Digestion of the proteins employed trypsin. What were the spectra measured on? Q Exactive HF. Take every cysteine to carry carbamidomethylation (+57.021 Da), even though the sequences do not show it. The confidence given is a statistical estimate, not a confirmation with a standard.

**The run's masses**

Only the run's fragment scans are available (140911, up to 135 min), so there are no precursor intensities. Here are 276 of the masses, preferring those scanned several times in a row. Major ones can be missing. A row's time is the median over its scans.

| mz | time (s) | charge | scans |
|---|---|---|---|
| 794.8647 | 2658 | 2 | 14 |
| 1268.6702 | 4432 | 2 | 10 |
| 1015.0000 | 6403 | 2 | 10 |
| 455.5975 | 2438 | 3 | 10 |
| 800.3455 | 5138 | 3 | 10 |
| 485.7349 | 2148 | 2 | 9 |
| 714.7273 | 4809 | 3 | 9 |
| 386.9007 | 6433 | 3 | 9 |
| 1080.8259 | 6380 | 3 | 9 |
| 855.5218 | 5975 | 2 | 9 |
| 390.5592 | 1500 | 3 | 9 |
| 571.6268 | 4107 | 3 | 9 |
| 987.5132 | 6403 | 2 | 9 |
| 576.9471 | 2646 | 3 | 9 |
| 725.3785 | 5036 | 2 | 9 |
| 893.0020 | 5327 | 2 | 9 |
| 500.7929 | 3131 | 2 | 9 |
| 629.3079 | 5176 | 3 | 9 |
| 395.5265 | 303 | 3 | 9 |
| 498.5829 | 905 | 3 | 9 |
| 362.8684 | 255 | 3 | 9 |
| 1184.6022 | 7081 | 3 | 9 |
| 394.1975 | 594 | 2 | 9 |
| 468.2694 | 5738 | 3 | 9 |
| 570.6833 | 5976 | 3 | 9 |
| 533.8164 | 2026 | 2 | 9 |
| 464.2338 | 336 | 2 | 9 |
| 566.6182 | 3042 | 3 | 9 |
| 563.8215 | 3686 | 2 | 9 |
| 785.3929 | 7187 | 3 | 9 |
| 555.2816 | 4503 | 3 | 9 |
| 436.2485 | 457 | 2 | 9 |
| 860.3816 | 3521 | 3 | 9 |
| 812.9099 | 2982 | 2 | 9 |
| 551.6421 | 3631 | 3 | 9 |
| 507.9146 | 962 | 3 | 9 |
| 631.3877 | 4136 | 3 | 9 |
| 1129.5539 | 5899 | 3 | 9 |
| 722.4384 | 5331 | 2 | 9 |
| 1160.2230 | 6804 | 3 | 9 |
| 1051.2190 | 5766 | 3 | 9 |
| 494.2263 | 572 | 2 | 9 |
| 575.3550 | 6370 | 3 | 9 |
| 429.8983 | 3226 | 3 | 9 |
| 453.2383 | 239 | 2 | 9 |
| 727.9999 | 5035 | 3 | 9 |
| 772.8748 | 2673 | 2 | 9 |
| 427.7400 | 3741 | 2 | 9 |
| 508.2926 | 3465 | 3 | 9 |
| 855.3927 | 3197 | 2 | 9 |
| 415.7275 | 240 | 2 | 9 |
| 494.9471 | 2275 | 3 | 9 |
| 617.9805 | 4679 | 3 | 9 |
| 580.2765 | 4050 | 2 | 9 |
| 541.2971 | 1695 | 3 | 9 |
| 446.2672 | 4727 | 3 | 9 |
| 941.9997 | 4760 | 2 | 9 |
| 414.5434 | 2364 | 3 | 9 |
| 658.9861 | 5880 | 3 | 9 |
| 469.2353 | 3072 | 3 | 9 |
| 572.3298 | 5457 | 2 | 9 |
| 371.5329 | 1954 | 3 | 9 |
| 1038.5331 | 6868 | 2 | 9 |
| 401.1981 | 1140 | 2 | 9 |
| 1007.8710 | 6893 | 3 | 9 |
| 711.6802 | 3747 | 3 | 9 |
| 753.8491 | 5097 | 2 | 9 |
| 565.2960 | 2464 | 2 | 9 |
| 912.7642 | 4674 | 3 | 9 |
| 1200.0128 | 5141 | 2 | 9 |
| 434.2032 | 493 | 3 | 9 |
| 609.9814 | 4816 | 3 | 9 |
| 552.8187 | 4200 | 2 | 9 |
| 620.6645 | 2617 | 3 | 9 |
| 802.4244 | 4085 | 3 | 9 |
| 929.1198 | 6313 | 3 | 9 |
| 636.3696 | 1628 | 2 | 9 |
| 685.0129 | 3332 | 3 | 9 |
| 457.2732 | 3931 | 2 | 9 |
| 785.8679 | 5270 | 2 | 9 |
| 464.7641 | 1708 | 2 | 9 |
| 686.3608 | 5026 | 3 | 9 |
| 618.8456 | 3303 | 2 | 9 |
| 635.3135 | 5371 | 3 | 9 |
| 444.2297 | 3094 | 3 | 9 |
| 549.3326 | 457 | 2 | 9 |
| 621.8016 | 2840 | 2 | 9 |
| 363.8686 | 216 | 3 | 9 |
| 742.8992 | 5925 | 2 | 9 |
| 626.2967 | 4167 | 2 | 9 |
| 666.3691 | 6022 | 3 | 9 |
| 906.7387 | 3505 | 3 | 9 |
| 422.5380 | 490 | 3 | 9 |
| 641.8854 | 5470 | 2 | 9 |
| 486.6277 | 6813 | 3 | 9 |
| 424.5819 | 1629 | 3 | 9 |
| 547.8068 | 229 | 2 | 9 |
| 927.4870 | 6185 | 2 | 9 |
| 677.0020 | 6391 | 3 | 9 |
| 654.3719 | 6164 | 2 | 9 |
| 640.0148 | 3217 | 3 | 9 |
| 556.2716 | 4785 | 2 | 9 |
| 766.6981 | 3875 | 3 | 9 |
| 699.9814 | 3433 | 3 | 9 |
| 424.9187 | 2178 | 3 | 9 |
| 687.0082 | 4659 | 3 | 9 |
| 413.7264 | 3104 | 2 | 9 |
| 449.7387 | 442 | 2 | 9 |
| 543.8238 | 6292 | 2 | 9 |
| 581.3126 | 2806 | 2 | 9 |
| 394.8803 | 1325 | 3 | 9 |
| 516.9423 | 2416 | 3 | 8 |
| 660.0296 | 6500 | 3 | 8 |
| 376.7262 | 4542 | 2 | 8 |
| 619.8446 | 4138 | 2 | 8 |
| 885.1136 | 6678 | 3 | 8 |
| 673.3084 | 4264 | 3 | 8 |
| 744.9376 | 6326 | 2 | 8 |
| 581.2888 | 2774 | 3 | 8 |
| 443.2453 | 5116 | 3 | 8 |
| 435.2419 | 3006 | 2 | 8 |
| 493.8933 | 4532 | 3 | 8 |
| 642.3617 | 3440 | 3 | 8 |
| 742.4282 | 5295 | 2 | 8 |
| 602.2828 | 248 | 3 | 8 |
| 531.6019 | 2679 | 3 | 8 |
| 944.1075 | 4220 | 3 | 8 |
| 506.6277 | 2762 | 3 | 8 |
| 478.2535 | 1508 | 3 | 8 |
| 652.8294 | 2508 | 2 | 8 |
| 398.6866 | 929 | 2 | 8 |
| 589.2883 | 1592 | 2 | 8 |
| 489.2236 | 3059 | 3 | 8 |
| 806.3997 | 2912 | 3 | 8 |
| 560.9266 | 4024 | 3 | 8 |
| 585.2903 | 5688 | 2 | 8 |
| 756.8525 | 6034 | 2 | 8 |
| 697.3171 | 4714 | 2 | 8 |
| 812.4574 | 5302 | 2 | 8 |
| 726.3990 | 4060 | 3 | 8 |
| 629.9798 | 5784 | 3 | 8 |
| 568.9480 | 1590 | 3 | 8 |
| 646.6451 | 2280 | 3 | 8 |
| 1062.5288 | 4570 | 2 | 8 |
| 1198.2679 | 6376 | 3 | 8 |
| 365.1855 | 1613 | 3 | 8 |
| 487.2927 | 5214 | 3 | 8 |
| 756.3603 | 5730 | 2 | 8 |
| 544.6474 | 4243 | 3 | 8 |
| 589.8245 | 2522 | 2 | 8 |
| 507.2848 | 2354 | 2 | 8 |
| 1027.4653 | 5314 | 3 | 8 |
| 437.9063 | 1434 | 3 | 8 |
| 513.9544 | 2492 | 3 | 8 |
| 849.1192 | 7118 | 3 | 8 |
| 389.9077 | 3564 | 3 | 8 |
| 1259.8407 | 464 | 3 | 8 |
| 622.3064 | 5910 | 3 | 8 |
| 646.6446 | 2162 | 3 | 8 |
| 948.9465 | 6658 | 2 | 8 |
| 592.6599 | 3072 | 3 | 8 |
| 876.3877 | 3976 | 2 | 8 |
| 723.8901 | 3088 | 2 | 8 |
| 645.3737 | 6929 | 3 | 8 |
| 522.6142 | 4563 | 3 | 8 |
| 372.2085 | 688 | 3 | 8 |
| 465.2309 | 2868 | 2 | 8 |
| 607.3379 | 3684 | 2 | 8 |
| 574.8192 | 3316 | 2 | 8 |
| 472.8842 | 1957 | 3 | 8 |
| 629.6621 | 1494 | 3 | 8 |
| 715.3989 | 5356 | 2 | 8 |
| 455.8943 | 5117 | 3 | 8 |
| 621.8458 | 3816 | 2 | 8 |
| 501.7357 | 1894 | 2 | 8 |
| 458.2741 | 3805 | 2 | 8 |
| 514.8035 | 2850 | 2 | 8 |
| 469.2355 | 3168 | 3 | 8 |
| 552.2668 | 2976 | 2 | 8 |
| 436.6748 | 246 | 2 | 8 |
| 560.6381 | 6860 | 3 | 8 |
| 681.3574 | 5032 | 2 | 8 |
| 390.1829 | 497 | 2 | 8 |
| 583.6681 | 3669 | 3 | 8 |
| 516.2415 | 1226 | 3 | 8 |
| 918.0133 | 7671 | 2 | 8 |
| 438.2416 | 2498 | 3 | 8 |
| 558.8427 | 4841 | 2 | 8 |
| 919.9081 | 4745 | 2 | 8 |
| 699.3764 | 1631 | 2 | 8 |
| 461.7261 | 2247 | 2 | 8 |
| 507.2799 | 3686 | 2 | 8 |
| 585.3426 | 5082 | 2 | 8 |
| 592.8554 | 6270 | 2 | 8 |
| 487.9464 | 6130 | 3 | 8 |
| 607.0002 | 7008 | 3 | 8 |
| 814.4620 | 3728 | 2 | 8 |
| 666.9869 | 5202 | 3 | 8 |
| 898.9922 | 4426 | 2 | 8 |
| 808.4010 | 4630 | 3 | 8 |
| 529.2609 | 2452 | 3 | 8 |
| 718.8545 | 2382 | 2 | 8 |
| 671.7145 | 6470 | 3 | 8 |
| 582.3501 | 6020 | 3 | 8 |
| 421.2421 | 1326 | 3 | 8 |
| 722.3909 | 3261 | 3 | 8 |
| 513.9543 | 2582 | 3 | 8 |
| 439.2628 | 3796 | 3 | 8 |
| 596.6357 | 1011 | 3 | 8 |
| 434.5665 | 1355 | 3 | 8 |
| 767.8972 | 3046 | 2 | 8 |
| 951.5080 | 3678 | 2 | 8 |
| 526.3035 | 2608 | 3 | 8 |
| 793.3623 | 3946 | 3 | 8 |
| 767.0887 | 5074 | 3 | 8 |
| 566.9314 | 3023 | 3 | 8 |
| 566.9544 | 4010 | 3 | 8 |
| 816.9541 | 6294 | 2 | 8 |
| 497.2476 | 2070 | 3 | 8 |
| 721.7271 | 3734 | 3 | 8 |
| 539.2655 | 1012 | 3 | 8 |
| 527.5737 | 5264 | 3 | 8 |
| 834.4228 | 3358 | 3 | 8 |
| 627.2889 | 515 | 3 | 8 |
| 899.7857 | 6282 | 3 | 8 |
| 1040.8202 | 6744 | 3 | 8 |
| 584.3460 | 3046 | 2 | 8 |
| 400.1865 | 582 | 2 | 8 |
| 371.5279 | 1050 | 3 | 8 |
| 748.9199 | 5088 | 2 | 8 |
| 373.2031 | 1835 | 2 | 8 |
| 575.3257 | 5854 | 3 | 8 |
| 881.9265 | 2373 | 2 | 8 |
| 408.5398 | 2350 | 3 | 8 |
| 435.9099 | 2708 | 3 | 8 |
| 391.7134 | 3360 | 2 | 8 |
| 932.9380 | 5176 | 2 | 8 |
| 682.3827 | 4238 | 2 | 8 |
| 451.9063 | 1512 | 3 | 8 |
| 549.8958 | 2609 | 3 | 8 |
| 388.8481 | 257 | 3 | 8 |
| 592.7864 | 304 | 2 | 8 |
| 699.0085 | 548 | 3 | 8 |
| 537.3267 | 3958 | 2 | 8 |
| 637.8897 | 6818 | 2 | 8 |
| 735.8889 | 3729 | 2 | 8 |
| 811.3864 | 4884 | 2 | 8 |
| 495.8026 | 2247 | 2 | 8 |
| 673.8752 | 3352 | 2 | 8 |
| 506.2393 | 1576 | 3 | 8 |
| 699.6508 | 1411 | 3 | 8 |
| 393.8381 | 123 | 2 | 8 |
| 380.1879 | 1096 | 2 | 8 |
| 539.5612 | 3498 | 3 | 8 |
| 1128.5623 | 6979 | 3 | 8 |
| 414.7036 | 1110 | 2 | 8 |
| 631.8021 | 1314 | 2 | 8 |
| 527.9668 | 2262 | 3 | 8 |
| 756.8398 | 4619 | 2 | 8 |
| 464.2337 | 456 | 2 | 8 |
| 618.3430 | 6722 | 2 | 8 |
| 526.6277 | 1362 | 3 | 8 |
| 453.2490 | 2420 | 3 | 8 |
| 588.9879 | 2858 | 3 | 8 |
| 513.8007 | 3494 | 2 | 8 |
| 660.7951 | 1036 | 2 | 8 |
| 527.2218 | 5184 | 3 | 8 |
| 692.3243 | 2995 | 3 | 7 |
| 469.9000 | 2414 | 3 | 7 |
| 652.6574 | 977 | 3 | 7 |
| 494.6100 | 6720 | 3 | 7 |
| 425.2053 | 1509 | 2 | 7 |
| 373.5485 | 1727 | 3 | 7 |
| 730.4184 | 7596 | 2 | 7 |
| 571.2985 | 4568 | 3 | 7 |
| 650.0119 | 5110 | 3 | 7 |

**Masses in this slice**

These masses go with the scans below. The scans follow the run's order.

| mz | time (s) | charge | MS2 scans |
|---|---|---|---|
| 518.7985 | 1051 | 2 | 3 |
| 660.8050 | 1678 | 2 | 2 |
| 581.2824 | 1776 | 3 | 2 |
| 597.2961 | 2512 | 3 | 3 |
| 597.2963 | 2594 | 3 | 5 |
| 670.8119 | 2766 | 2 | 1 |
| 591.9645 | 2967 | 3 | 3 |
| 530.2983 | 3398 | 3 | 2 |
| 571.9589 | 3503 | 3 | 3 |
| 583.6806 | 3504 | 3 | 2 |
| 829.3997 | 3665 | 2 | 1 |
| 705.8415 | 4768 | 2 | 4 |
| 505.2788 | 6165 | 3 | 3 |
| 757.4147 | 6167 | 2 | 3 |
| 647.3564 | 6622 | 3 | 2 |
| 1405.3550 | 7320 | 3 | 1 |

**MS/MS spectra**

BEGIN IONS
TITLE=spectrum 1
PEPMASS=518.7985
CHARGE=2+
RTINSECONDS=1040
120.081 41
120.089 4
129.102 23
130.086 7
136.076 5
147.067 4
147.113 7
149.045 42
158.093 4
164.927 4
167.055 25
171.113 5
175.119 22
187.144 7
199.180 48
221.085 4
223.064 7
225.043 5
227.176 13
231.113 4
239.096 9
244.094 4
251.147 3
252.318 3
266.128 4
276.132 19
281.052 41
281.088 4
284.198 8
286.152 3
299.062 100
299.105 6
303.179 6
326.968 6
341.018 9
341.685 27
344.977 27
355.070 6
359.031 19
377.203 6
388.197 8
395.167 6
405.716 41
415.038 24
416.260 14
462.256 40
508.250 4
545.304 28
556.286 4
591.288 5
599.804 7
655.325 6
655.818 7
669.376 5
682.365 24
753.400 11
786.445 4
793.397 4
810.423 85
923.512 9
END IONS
Peak annotations:
175.119	y1
303.179	y2
416.260	y3
545.304	y4
682.365	y5
341.685	y5++
753.400	y6
377.203	y6++
810.423	y7
405.716	y7++
923.512	y8
462.256	y8++
227.176	b2
284.198	b3
158.093	y1-NH3
286.152	y2-NH3
793.397	y7-NH3
199.180	a2
171.113	int(LG)
395.167	int(GAHE)
508.250	int(HEIQ)
Potential peptides:
1. LLGAHEIQR [very high]

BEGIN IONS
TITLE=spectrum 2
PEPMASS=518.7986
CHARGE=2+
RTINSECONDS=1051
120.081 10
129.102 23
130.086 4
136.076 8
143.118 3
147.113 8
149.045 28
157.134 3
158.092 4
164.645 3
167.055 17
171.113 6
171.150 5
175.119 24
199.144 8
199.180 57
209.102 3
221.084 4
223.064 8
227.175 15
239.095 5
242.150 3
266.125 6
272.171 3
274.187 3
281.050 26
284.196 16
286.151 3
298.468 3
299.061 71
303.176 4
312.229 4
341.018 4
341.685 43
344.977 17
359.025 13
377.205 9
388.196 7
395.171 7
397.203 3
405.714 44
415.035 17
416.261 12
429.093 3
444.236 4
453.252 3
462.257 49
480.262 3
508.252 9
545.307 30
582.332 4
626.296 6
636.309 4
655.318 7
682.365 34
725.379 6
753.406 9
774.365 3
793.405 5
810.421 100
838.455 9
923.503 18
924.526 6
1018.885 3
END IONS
Same precursor as scan 1 and at about the same time. Shared peaks include scan 1's y5, y5++, y6, y6++, y7, y7++, y8 and y8++.
Peak annotations:
175.119	y1
303.176	y2
416.261	y3
545.307	y4
682.365	y5
341.685	y5++
753.406	y6
377.205	y6++
810.421	y7
405.714	y7++
923.503	y8
462.257	y8++
227.175	b2
284.196	b3
158.092	y1-NH3
286.151	y2-NH3
793.405	y7-NH3
397.203	y7-NH3++
453.252	y8-H2O++
199.180	a2
143.118	int(LG-CO)
171.113	int(LG)
209.102	int(AH)
242.150	int(IQ)
266.125	int(GAH)
508.252	int(HEIQ)
Potential peptides:
1. LLGAHEIQR [very high]

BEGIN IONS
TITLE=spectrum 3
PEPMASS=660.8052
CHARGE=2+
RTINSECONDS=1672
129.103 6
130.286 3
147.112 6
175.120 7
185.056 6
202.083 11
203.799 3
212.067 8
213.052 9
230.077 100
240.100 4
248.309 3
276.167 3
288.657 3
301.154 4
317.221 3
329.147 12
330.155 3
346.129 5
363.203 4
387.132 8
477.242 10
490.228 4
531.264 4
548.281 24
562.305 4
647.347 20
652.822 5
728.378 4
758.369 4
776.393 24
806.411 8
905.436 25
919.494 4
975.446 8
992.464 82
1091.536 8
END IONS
Peak annotations:
175.120	y1
276.167	y2
363.203	y3
477.242	y4
548.281	y5
647.347	y6
776.393	y7
905.436	y8
992.464	y9
1091.536	y10
230.077	b2
329.147	b3
975.446	y9-NH3
212.067	b2-H2O
213.052	b2-NH3
202.083	a2
301.154	a3
Potential peptides:
1. DNVSEEVANSTR [very high]

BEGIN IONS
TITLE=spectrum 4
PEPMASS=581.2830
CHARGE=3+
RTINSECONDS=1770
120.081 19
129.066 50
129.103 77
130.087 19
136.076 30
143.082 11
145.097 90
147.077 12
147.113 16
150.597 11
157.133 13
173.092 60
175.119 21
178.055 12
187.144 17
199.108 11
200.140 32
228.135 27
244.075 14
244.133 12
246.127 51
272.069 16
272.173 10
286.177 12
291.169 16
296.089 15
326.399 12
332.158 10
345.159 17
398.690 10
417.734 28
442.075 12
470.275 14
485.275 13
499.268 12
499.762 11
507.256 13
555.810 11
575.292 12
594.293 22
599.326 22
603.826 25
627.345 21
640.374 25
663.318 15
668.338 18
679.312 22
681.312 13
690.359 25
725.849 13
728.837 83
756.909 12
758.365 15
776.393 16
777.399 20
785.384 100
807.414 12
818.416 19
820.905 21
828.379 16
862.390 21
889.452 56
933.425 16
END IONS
Peak annotations:
175.119	y1
507.256	y5
594.293	y6
681.312	y7
828.379	y8
679.312	y12++
728.837	y13++
785.384	y14++
820.905	y15++
173.092	b2
286.177	b3
332.158	y3-NH3
663.318	y7-H2O
145.097	a2
120.081	F immonium
Potential peptides:
1. TALVEREDFSSGTSSR [very high]

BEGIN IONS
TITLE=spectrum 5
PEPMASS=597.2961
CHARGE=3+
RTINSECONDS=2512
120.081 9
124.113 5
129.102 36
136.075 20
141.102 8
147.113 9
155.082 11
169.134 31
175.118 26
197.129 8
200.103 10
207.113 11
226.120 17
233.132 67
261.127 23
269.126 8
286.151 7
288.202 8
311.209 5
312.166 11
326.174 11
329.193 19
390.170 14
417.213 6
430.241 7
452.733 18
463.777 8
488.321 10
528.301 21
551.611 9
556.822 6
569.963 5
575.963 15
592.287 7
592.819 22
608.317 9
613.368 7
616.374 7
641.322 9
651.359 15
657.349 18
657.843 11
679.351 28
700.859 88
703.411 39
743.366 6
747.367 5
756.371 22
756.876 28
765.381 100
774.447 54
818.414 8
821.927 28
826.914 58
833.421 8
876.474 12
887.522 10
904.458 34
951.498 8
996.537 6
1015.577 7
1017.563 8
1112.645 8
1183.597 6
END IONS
Peak annotations:
175.118	y1
329.193	y3
430.241	y4
463.777	y8++
528.301	y9++
592.819	y10++
657.349	y11++
700.859	y12++
765.381	y13++
821.927	y14++
261.127	b2
390.170	b3
312.166	y3-NH3
207.113	y4-NH3++
756.371	y13-H2O++
197.129	b2-CH4SO
233.132	a2
575.963	prec-CH4SO+++
155.082	int(PG)
286.151	int(ER)
756.876	y13-H2O++ 13C
Potential peptides:
1. M[+15.9949]LESEEERLNITPGR [very high]

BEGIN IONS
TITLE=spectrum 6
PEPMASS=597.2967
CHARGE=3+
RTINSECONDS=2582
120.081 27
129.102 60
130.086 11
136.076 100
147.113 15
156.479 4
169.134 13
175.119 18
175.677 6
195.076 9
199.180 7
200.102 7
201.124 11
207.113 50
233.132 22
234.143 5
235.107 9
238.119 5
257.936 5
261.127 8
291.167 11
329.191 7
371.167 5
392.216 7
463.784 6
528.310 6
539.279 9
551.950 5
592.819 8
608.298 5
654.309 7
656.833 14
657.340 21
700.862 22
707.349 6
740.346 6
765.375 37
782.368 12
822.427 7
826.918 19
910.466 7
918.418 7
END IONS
Same precursor as scan 5. Recurring here: scan 5's y1, y3, y8++, y9++, y10++, y11++, y12++ and y13++.
Peak annotations:
175.119	y1
329.191	y3
463.784	y8++
528.310	y9++
592.819	y10++
657.340	y11++
700.862	y12++
765.375	y13++
261.127	b2
207.113	y4-NH3++
233.132	a2
Potential peptides:
1. M[+15.9949]LESEEERLNITPGR [very high]

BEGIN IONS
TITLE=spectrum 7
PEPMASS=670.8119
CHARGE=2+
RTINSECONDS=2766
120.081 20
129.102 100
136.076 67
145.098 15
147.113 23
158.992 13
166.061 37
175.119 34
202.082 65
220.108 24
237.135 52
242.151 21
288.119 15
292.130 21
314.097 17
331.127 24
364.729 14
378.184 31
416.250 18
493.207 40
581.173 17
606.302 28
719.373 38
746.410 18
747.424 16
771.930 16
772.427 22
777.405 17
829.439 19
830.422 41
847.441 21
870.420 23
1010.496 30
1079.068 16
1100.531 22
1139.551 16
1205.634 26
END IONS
Peak annotations:
147.113	y1
378.184	y3
493.207	y4
606.302	y5
719.373	y6
847.441	y7
1010.496	y8
1139.551	y9
202.082	b2
331.127	b3
129.102	y1-H2O
829.439	y7-H2O
830.422	y7-NH3
314.097	b3-NH3
242.151	int(QL)
292.130	int(YQ)
136.076	Y immonium
Potential peptides:
1. SNEYQLIDCAK [very high]

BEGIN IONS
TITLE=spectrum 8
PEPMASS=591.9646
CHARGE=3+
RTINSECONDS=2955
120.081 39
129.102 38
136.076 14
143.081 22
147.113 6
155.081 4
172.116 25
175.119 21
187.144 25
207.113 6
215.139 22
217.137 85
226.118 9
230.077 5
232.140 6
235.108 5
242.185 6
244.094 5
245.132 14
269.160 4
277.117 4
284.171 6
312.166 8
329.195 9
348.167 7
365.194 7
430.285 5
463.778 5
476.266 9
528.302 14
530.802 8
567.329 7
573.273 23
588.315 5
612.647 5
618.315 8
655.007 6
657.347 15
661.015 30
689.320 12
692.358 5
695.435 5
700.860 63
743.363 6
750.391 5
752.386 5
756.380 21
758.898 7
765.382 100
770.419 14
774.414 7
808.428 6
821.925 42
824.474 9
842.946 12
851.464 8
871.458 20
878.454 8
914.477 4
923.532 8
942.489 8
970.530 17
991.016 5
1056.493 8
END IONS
Against scan 5, this peptide measures about 15.99 Da lighter. Shared peaks include that scan's y1, y3, y8++, y9++, y11++, y12++, y13++ and y14++. Moved by the same mass: scan 5's b2 to 245.132.
Peak annotations:
175.119	y1
232.140	y2
329.195	y3
463.778	y8++
528.302	y9++
657.347	y11++
700.860	y12++
765.382	y13++
821.925	y14++
245.132	b2
312.166	y3-NH3
207.113	y4-NH3++
756.380	y13-H2O++
217.137	a2
155.081	int(PG)
187.144	int(IT-CO)
215.139	int(IT)
Potential peptides:
1. MLESEEERLNITPGR [very high]

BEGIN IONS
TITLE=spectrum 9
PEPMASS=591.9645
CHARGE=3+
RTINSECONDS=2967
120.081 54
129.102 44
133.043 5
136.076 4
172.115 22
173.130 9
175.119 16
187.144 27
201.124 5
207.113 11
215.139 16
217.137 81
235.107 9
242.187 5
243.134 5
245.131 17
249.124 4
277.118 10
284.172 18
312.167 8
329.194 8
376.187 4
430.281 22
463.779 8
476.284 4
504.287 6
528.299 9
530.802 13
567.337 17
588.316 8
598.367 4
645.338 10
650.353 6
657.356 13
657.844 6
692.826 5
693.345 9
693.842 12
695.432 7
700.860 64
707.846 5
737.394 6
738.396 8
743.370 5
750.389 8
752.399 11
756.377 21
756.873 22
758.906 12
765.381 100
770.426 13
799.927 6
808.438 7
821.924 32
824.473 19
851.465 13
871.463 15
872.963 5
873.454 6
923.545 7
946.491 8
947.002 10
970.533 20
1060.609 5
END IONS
Same precursor as scan 8 and at about the same time. The peaks in common include scan 8's b2, y1, y3, y8++, y9++, y12++, y13++ and y14++.
Peak annotations:
175.119	y1
329.194	y3
463.779	y8++
528.299	y9++
700.860	y12++
765.381	y13++
821.924	y14++
245.131	b2
312.167	y3-NH3
207.113	y4-NH3++
756.377	y13-H2O++
756.873	y13-NH3++
217.137	a2
187.144	int(IT-CO)
215.139	int(IT)
243.134	int(LE)
Potential peptides:
1. MLESEEERLNITPGR [very high]

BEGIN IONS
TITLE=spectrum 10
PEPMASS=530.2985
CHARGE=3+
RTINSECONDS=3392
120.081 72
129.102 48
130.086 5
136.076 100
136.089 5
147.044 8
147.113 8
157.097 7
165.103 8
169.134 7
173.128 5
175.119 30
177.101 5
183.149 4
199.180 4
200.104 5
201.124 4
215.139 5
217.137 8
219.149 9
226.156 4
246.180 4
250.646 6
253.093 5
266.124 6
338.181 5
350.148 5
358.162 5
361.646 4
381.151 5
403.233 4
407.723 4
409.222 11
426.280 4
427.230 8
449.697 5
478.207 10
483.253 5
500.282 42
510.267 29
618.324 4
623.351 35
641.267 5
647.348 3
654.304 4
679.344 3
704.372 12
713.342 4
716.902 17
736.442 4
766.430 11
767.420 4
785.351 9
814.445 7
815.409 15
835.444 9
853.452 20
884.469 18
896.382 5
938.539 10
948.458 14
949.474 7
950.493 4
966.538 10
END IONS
Peak annotations:
175.119	y1
338.181	y2
409.222	y3
510.267	y4
623.351	y5
736.442	y6
716.902	y12++
157.097	b2
426.280	b4
853.452	b8
427.230	b8++
966.538	b9
403.233	y7-H2O++
835.444	b8-H2O
129.102	a2
938.539	a9
173.128	int(SI-CO)
201.124	int(SI)
215.139	int(IT)
136.076	Y immonium
Potential peptides:
1. GVLRPQDSIITAYR [very high]

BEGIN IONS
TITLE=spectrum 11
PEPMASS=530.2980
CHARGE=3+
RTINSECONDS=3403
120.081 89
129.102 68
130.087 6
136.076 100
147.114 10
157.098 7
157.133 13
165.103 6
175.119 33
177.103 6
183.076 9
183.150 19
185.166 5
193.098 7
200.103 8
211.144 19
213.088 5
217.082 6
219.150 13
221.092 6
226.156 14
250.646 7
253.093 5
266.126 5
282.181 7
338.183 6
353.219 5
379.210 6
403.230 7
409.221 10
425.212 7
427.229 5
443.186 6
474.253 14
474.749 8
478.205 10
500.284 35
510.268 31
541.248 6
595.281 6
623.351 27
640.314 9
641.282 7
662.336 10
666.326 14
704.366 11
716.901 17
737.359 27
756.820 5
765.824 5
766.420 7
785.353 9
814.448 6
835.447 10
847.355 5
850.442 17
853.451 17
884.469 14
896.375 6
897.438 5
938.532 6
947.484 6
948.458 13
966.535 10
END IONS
Same precursor as scan 10 and at about the same time. Recurring here: scan 10's b8++, b9, y1, y2, y3, y4, y5 and y12++.
Peak annotations:
175.119	y1
338.183	y2
409.221	y3
510.268	y4
623.351	y5
716.901	y12++
157.098	b2
766.420	b7
853.451	b8
427.229	b8++
966.535	b9
403.230	y7-H2O++
835.447	b8-H2O
129.102	a2
136.076	Y immonium
Potential peptides:
1. GVLRPQDSIITAYR [very high]

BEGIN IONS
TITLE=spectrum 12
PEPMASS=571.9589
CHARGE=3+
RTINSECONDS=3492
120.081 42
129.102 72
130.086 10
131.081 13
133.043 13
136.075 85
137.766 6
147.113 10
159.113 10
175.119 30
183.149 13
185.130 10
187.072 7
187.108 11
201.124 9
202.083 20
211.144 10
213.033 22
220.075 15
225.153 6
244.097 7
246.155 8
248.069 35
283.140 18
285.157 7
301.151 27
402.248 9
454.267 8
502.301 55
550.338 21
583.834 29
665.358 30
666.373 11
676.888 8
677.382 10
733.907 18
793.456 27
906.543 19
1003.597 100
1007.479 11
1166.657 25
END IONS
Peak annotations:
175.119	y1
550.338	y4
665.358	y5
793.456	y6
906.543	y7
1003.597	y8
502.301	y8++
1166.657	y9
583.834	y9++
676.888	y11++
733.907	y12++
248.069	b2
220.075	a2
159.113	int(SV-CO)
183.149	int(PL-CO)
187.108	int(SV)
202.083	int(NS)
211.144	int(PL)
283.140	int(NSV-H2O)
301.151	int(NSV)
454.267	int(PLKD)
133.043	C(cam) immonium
136.075	Y immonium
Potential peptides:
1. SCNSVYPLKDVYIR [very high]

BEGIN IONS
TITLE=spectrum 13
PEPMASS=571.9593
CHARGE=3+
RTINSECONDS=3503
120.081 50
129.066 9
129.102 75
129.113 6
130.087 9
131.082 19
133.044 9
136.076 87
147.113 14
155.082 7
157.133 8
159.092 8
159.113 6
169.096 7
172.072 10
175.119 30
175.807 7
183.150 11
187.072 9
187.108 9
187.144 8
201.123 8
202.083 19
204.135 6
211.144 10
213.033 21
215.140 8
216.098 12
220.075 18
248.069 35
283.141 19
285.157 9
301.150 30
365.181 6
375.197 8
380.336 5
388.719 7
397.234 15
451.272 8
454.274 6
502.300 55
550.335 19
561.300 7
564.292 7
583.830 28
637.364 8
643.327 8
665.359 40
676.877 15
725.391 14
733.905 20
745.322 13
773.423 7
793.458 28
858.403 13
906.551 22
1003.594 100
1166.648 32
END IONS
Same precursor as scan 12 and at about the same time. Recurring here: that scan's y6, y7, y8, y8++, y9, y9++, y11++ and y12++.
Peak annotations:
175.119	y1
451.272	y3
550.335	y4
665.359	y5
793.458	y6
397.234	y6++
906.551	y7
1003.594	y8
502.300	y8++
1166.648	y9
583.830	y9++
676.877	y11++
733.905	y12++
248.069	b2
388.719	y6-NH3++
725.391	y12-NH3++
220.075	a2
159.113	int(SV-CO)
169.096	int(SV-H2O)
183.150	int(PL-CO)
187.108	int(SV)
202.083	int(NS)
211.144	int(PL)
283.141	int(NSV-H2O)
301.150	int(NSV)
129.113	R immonium
133.044	C(cam) immonium
136.076	Y immonium
Potential peptides:
1. SCNSVYPLKDVYIR [very high]

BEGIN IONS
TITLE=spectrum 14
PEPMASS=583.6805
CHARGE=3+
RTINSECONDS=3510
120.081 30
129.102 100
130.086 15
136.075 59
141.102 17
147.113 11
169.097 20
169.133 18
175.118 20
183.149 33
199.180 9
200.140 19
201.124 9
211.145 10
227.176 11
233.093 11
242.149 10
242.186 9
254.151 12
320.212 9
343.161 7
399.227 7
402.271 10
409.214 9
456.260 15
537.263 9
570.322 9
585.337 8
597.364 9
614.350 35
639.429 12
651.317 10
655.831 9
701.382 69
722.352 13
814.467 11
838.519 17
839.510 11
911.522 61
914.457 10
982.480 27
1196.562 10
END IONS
Peak annotations:
147.113	y1
402.271	y4
614.350	y6
701.382	y7
814.467	y8
911.522	y9
456.260	y9++
242.186	b2
639.429	b6
320.212	b6++
838.519	b8
129.102	y1-H2O
130.086	y1-NH3
200.140	y2-H2O
201.124	y2-NH3
399.227	y8-NH3++
Potential peptides:
1. IKVGLQAQPISPDLAAK [very high]

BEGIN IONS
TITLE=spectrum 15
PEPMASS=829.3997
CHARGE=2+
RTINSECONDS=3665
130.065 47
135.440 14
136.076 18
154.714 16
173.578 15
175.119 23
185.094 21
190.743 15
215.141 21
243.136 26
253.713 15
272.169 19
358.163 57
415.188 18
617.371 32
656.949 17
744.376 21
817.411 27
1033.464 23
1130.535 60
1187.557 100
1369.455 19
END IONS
Peak annotations:
175.119	y1
817.411	y7
1033.464	y9
1130.535	y10
1187.557	y11
243.136	b2
358.163	b3
215.141	a2
185.094	int(PS)
Potential peptides:
1. IEDLGPSEAELEAER [very high]

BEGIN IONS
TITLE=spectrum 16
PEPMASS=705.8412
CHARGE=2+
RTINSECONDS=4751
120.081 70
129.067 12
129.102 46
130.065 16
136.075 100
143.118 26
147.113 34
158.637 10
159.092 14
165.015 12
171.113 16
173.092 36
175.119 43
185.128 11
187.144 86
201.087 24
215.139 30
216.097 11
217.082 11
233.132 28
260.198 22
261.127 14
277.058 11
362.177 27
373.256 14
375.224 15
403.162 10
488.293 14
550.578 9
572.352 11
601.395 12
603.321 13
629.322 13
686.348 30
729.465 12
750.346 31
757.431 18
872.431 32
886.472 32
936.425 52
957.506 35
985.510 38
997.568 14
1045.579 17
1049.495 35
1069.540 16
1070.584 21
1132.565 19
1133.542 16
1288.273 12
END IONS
Peak annotations:
175.119	y1
373.256	y3
750.346	y6
936.425	y7
215.139	b2
362.177	b3
686.348	y6-CH4SO
872.431	y7-CH4SO
985.510	y8-CH4SO
187.144	a2
159.092	W immonium
Potential peptides:
1. TLM[+15.9949]LWM[+15.9949]DDVVR [very high]

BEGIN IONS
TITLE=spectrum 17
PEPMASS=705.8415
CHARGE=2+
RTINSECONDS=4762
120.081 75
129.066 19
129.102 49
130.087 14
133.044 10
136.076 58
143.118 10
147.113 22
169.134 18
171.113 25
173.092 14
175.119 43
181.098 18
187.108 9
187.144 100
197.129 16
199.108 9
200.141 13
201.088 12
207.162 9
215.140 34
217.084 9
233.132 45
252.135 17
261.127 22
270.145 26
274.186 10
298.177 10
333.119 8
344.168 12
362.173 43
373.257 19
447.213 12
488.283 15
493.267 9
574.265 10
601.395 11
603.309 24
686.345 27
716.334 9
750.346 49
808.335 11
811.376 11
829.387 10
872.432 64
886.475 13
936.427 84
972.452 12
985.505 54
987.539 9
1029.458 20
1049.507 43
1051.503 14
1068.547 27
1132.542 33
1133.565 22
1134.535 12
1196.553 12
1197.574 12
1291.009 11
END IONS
The same precursor as scan 16 and at about the same time. The peaks in common include scan 16's b2, b3, y1, y3, y6 and y7.
Peak annotations:
175.119	y1
274.186	y2
373.257	y3
488.283	y4
603.309	y5
750.346	y6
936.427	y7
1049.507	y8
1196.553	y9
215.140	b2
362.173	b3
686.345	y6-CH4SO
872.432	y7-CH4SO
985.505	y8-CH4SO
1132.542	y9-CH4SO
197.129	b2-H2O
298.177	b3-CH4SO
344.168	b3-H2O
187.144	a2
Potential peptides:
1. TLM[+15.9949]LWM[+15.9949]DDVVR [very high]

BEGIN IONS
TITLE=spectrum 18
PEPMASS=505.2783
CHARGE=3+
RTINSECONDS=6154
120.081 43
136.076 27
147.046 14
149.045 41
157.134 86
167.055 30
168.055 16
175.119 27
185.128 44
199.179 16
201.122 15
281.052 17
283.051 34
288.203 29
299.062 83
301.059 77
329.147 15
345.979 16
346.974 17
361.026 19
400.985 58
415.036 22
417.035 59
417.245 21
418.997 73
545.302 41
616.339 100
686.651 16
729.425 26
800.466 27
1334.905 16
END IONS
Peak annotations:
175.119	y1
288.203	y2
417.245	y3
545.302	y4
616.339	y5
729.425	y6
800.466	y7
185.128	b2
157.134	a2
329.147	int(AQE)
Potential peptides:
1. ALEATVEAIAQEIR [very high]

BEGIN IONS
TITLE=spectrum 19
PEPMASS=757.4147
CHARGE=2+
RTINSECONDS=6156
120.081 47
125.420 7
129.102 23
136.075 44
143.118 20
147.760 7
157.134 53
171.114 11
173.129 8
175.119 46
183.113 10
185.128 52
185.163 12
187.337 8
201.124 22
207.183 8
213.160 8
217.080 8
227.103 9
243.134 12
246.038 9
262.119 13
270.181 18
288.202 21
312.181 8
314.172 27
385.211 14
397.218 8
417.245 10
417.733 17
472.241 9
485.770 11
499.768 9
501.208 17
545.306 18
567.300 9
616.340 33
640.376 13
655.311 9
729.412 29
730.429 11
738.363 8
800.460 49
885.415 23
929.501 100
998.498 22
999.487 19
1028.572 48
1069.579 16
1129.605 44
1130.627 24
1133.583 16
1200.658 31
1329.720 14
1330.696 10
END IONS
Same neutral mass as scan 18, in a different charge state and at about the same time. The peaks in common include that scan's b2, y1, y2, y3, y4, y5 and y7.
Peak annotations:
175.119	y1
288.202	y2
417.245	y3
545.306	y4
616.340	y5
800.460	y7
929.501	y8
1028.572	y9
1129.605	y10
1200.658	y11
185.128	b2
314.172	b3
385.211	b4
157.134	a2
173.129	int(TV-CO)
183.113	int(TV-H2O)
201.124	int(TV)
243.134	int(LE)
Potential peptides:
1. ALEATVEAIAQEIR [very high]

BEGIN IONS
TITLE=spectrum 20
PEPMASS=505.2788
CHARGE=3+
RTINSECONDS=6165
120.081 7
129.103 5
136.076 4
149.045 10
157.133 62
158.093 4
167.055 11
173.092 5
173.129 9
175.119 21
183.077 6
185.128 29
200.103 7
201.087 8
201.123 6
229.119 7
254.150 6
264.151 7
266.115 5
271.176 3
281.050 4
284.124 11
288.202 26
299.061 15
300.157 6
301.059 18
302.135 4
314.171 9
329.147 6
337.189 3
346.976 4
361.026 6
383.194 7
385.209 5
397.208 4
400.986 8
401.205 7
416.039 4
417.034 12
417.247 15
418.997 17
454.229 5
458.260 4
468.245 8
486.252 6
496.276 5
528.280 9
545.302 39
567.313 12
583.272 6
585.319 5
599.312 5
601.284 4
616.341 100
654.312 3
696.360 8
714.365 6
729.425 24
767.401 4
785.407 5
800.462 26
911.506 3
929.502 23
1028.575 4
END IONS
The same neutral mass as scan 19, at another charge and at about the same time. Shared peaks include scan 19's y1, y2, y3, y4, y5, y7, y8 and y9.
Peak annotations:
175.119	y1
288.202	y2
417.247	y3
545.302	y4
616.341	y5
729.425	y6
800.462	y7
929.502	y8
1028.575	y9
185.128	b2
314.171	b3
385.209	b4
486.252	b5
585.319	b6
714.365	b7
785.407	b8
158.093	y1-NH3
271.176	y2-NH3
528.280	y4-NH3
264.151	y4-H2O++
599.312	y5-NH3
300.157	y5-NH3++
911.506	y8-H2O
468.245	b5-H2O
567.313	b6-H2O
696.360	b7-H2O
767.401	b8-H2O
157.133	a2
458.260	a5
173.092	int(AT)
173.129	int(TV-CO)
183.077	int(EA-H2O)
200.103	int(AQ)
201.087	int(EA)
201.123	int(TV)
229.119	int(VE)
284.124	int(EAT-H2O)
302.135	int(EAT)
329.147	int(AQE)
401.205	int(EATV)
Potential peptides:
1. ALEATVEAIAQEIR [very high]

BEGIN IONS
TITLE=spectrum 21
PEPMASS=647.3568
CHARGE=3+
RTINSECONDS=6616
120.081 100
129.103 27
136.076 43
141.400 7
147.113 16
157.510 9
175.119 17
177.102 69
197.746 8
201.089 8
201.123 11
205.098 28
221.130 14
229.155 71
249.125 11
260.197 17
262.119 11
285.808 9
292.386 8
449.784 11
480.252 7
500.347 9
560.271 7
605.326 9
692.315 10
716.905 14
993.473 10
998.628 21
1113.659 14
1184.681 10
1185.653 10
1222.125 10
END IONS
Peak annotations:
147.113	y1
260.197	y2
998.628	y9
1113.659	y10
716.905	y13++
205.098	b2
262.119	b3
129.103	y1-H2O
177.102	a2
201.123	int(VT)
221.130	int(TF-CO)
249.125	int(TF)
120.081	F immonium
Potential peptides:
1. GFGFVTFADPSKVDLVLK [high]

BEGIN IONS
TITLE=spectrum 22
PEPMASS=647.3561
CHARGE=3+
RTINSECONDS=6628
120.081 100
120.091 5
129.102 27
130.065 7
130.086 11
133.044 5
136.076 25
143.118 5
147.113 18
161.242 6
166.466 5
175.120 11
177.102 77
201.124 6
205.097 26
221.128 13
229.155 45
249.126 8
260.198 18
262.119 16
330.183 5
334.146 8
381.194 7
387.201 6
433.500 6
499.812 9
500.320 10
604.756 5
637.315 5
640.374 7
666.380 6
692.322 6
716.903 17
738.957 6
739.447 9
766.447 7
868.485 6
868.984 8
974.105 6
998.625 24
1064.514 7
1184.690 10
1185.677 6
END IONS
Same precursor as scan 21 and at about the same time. The peaks in common include that scan's b2, b3, y1, y2, y9 and y13++.
Peak annotations:
147.113	y1
260.198	y2
998.625	y9
499.812	y9++
1184.690	y11
666.380	y12++
716.903	y13++
766.447	y14++
868.485	y16++
205.097	b2
262.119	b3
129.102	y1-H2O
130.086	y1-NH3
177.102	a2
201.124	int(VT)
221.128	int(TF-CO)
249.126	int(TF)
120.081	F immonium
868.984	y16++ 13C
Potential peptides:
1. GFGFVTFADPSKVDLVLK [very high]

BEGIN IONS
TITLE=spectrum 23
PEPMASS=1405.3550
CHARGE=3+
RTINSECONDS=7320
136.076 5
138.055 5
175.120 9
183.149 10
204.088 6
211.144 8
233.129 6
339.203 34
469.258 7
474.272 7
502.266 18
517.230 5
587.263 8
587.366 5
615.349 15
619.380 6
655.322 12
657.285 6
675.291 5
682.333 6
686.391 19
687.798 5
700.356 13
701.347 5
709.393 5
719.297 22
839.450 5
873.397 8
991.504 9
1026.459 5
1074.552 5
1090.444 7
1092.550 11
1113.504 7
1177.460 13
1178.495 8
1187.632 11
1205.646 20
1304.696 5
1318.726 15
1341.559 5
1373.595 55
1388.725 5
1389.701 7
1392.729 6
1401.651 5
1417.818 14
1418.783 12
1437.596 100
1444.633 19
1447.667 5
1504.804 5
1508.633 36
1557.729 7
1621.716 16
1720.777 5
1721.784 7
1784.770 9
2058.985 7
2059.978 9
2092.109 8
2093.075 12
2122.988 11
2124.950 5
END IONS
Peak annotations:
175.120	y1
873.397	y7
1090.444	y9
1177.460	y10
1437.596	y12
719.297	y12++
1508.633	y13
1621.716	y14
1784.770	y15
2122.988	y18
587.263	b6
700.356	b7
991.504	b9
1092.550	b10
1205.646	b11
1318.726	b12
1417.818	b13
709.393	b13++
1504.804	b14
2092.109	b21
682.333	b7-H2O
1074.552	b10-H2O
1187.632	b11-H2O
183.149	int(PL-CO)
211.144	int(PL)
339.203	int(PLQ)
502.266	int(PLQY)
615.349	int(PLQYL)
686.391	int(PLQYLA)
136.076	Y immonium
Potential peptides:
1. LTDADAIKYTIIVSATASDAAPLQYLAPYSGCAMGEYFR [high]

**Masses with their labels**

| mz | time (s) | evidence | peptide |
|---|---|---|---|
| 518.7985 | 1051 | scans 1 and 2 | LLGAHEIQR |
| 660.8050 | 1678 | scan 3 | DNVSEEVANSTR |
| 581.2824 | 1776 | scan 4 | TALVEREDFSSGTSSR |
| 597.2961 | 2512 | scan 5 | M[+15.9949]LESEEERLNITPGR |
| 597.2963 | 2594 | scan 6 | M[+15.9949]LESEEERLNITPGR |
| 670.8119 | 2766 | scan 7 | SNEYQLIDCAK |
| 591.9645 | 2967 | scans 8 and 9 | MLESEEERLNITPGR |
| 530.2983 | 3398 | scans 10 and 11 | GVLRPQDSIITAYR |
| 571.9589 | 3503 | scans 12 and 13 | SCNSVYPLKDVYIR |
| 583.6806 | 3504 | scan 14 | IKVGLQAQPISPDLAAK |
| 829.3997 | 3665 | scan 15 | IEDLGPSEAELEAER |
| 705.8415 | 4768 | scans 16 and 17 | TLM[+15.9949]LWM[+15.9949]DDVVR |
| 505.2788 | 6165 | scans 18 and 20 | ALEATVEAIAQEIR |
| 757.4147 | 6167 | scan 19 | ALEATVEAIAQEIR |
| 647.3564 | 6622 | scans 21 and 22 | GFGFVTFADPSKVDLVLK |
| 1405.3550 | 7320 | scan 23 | LTDADAIKYTIIVSATASDAAPLQYLAPYSGCAMGEYFR |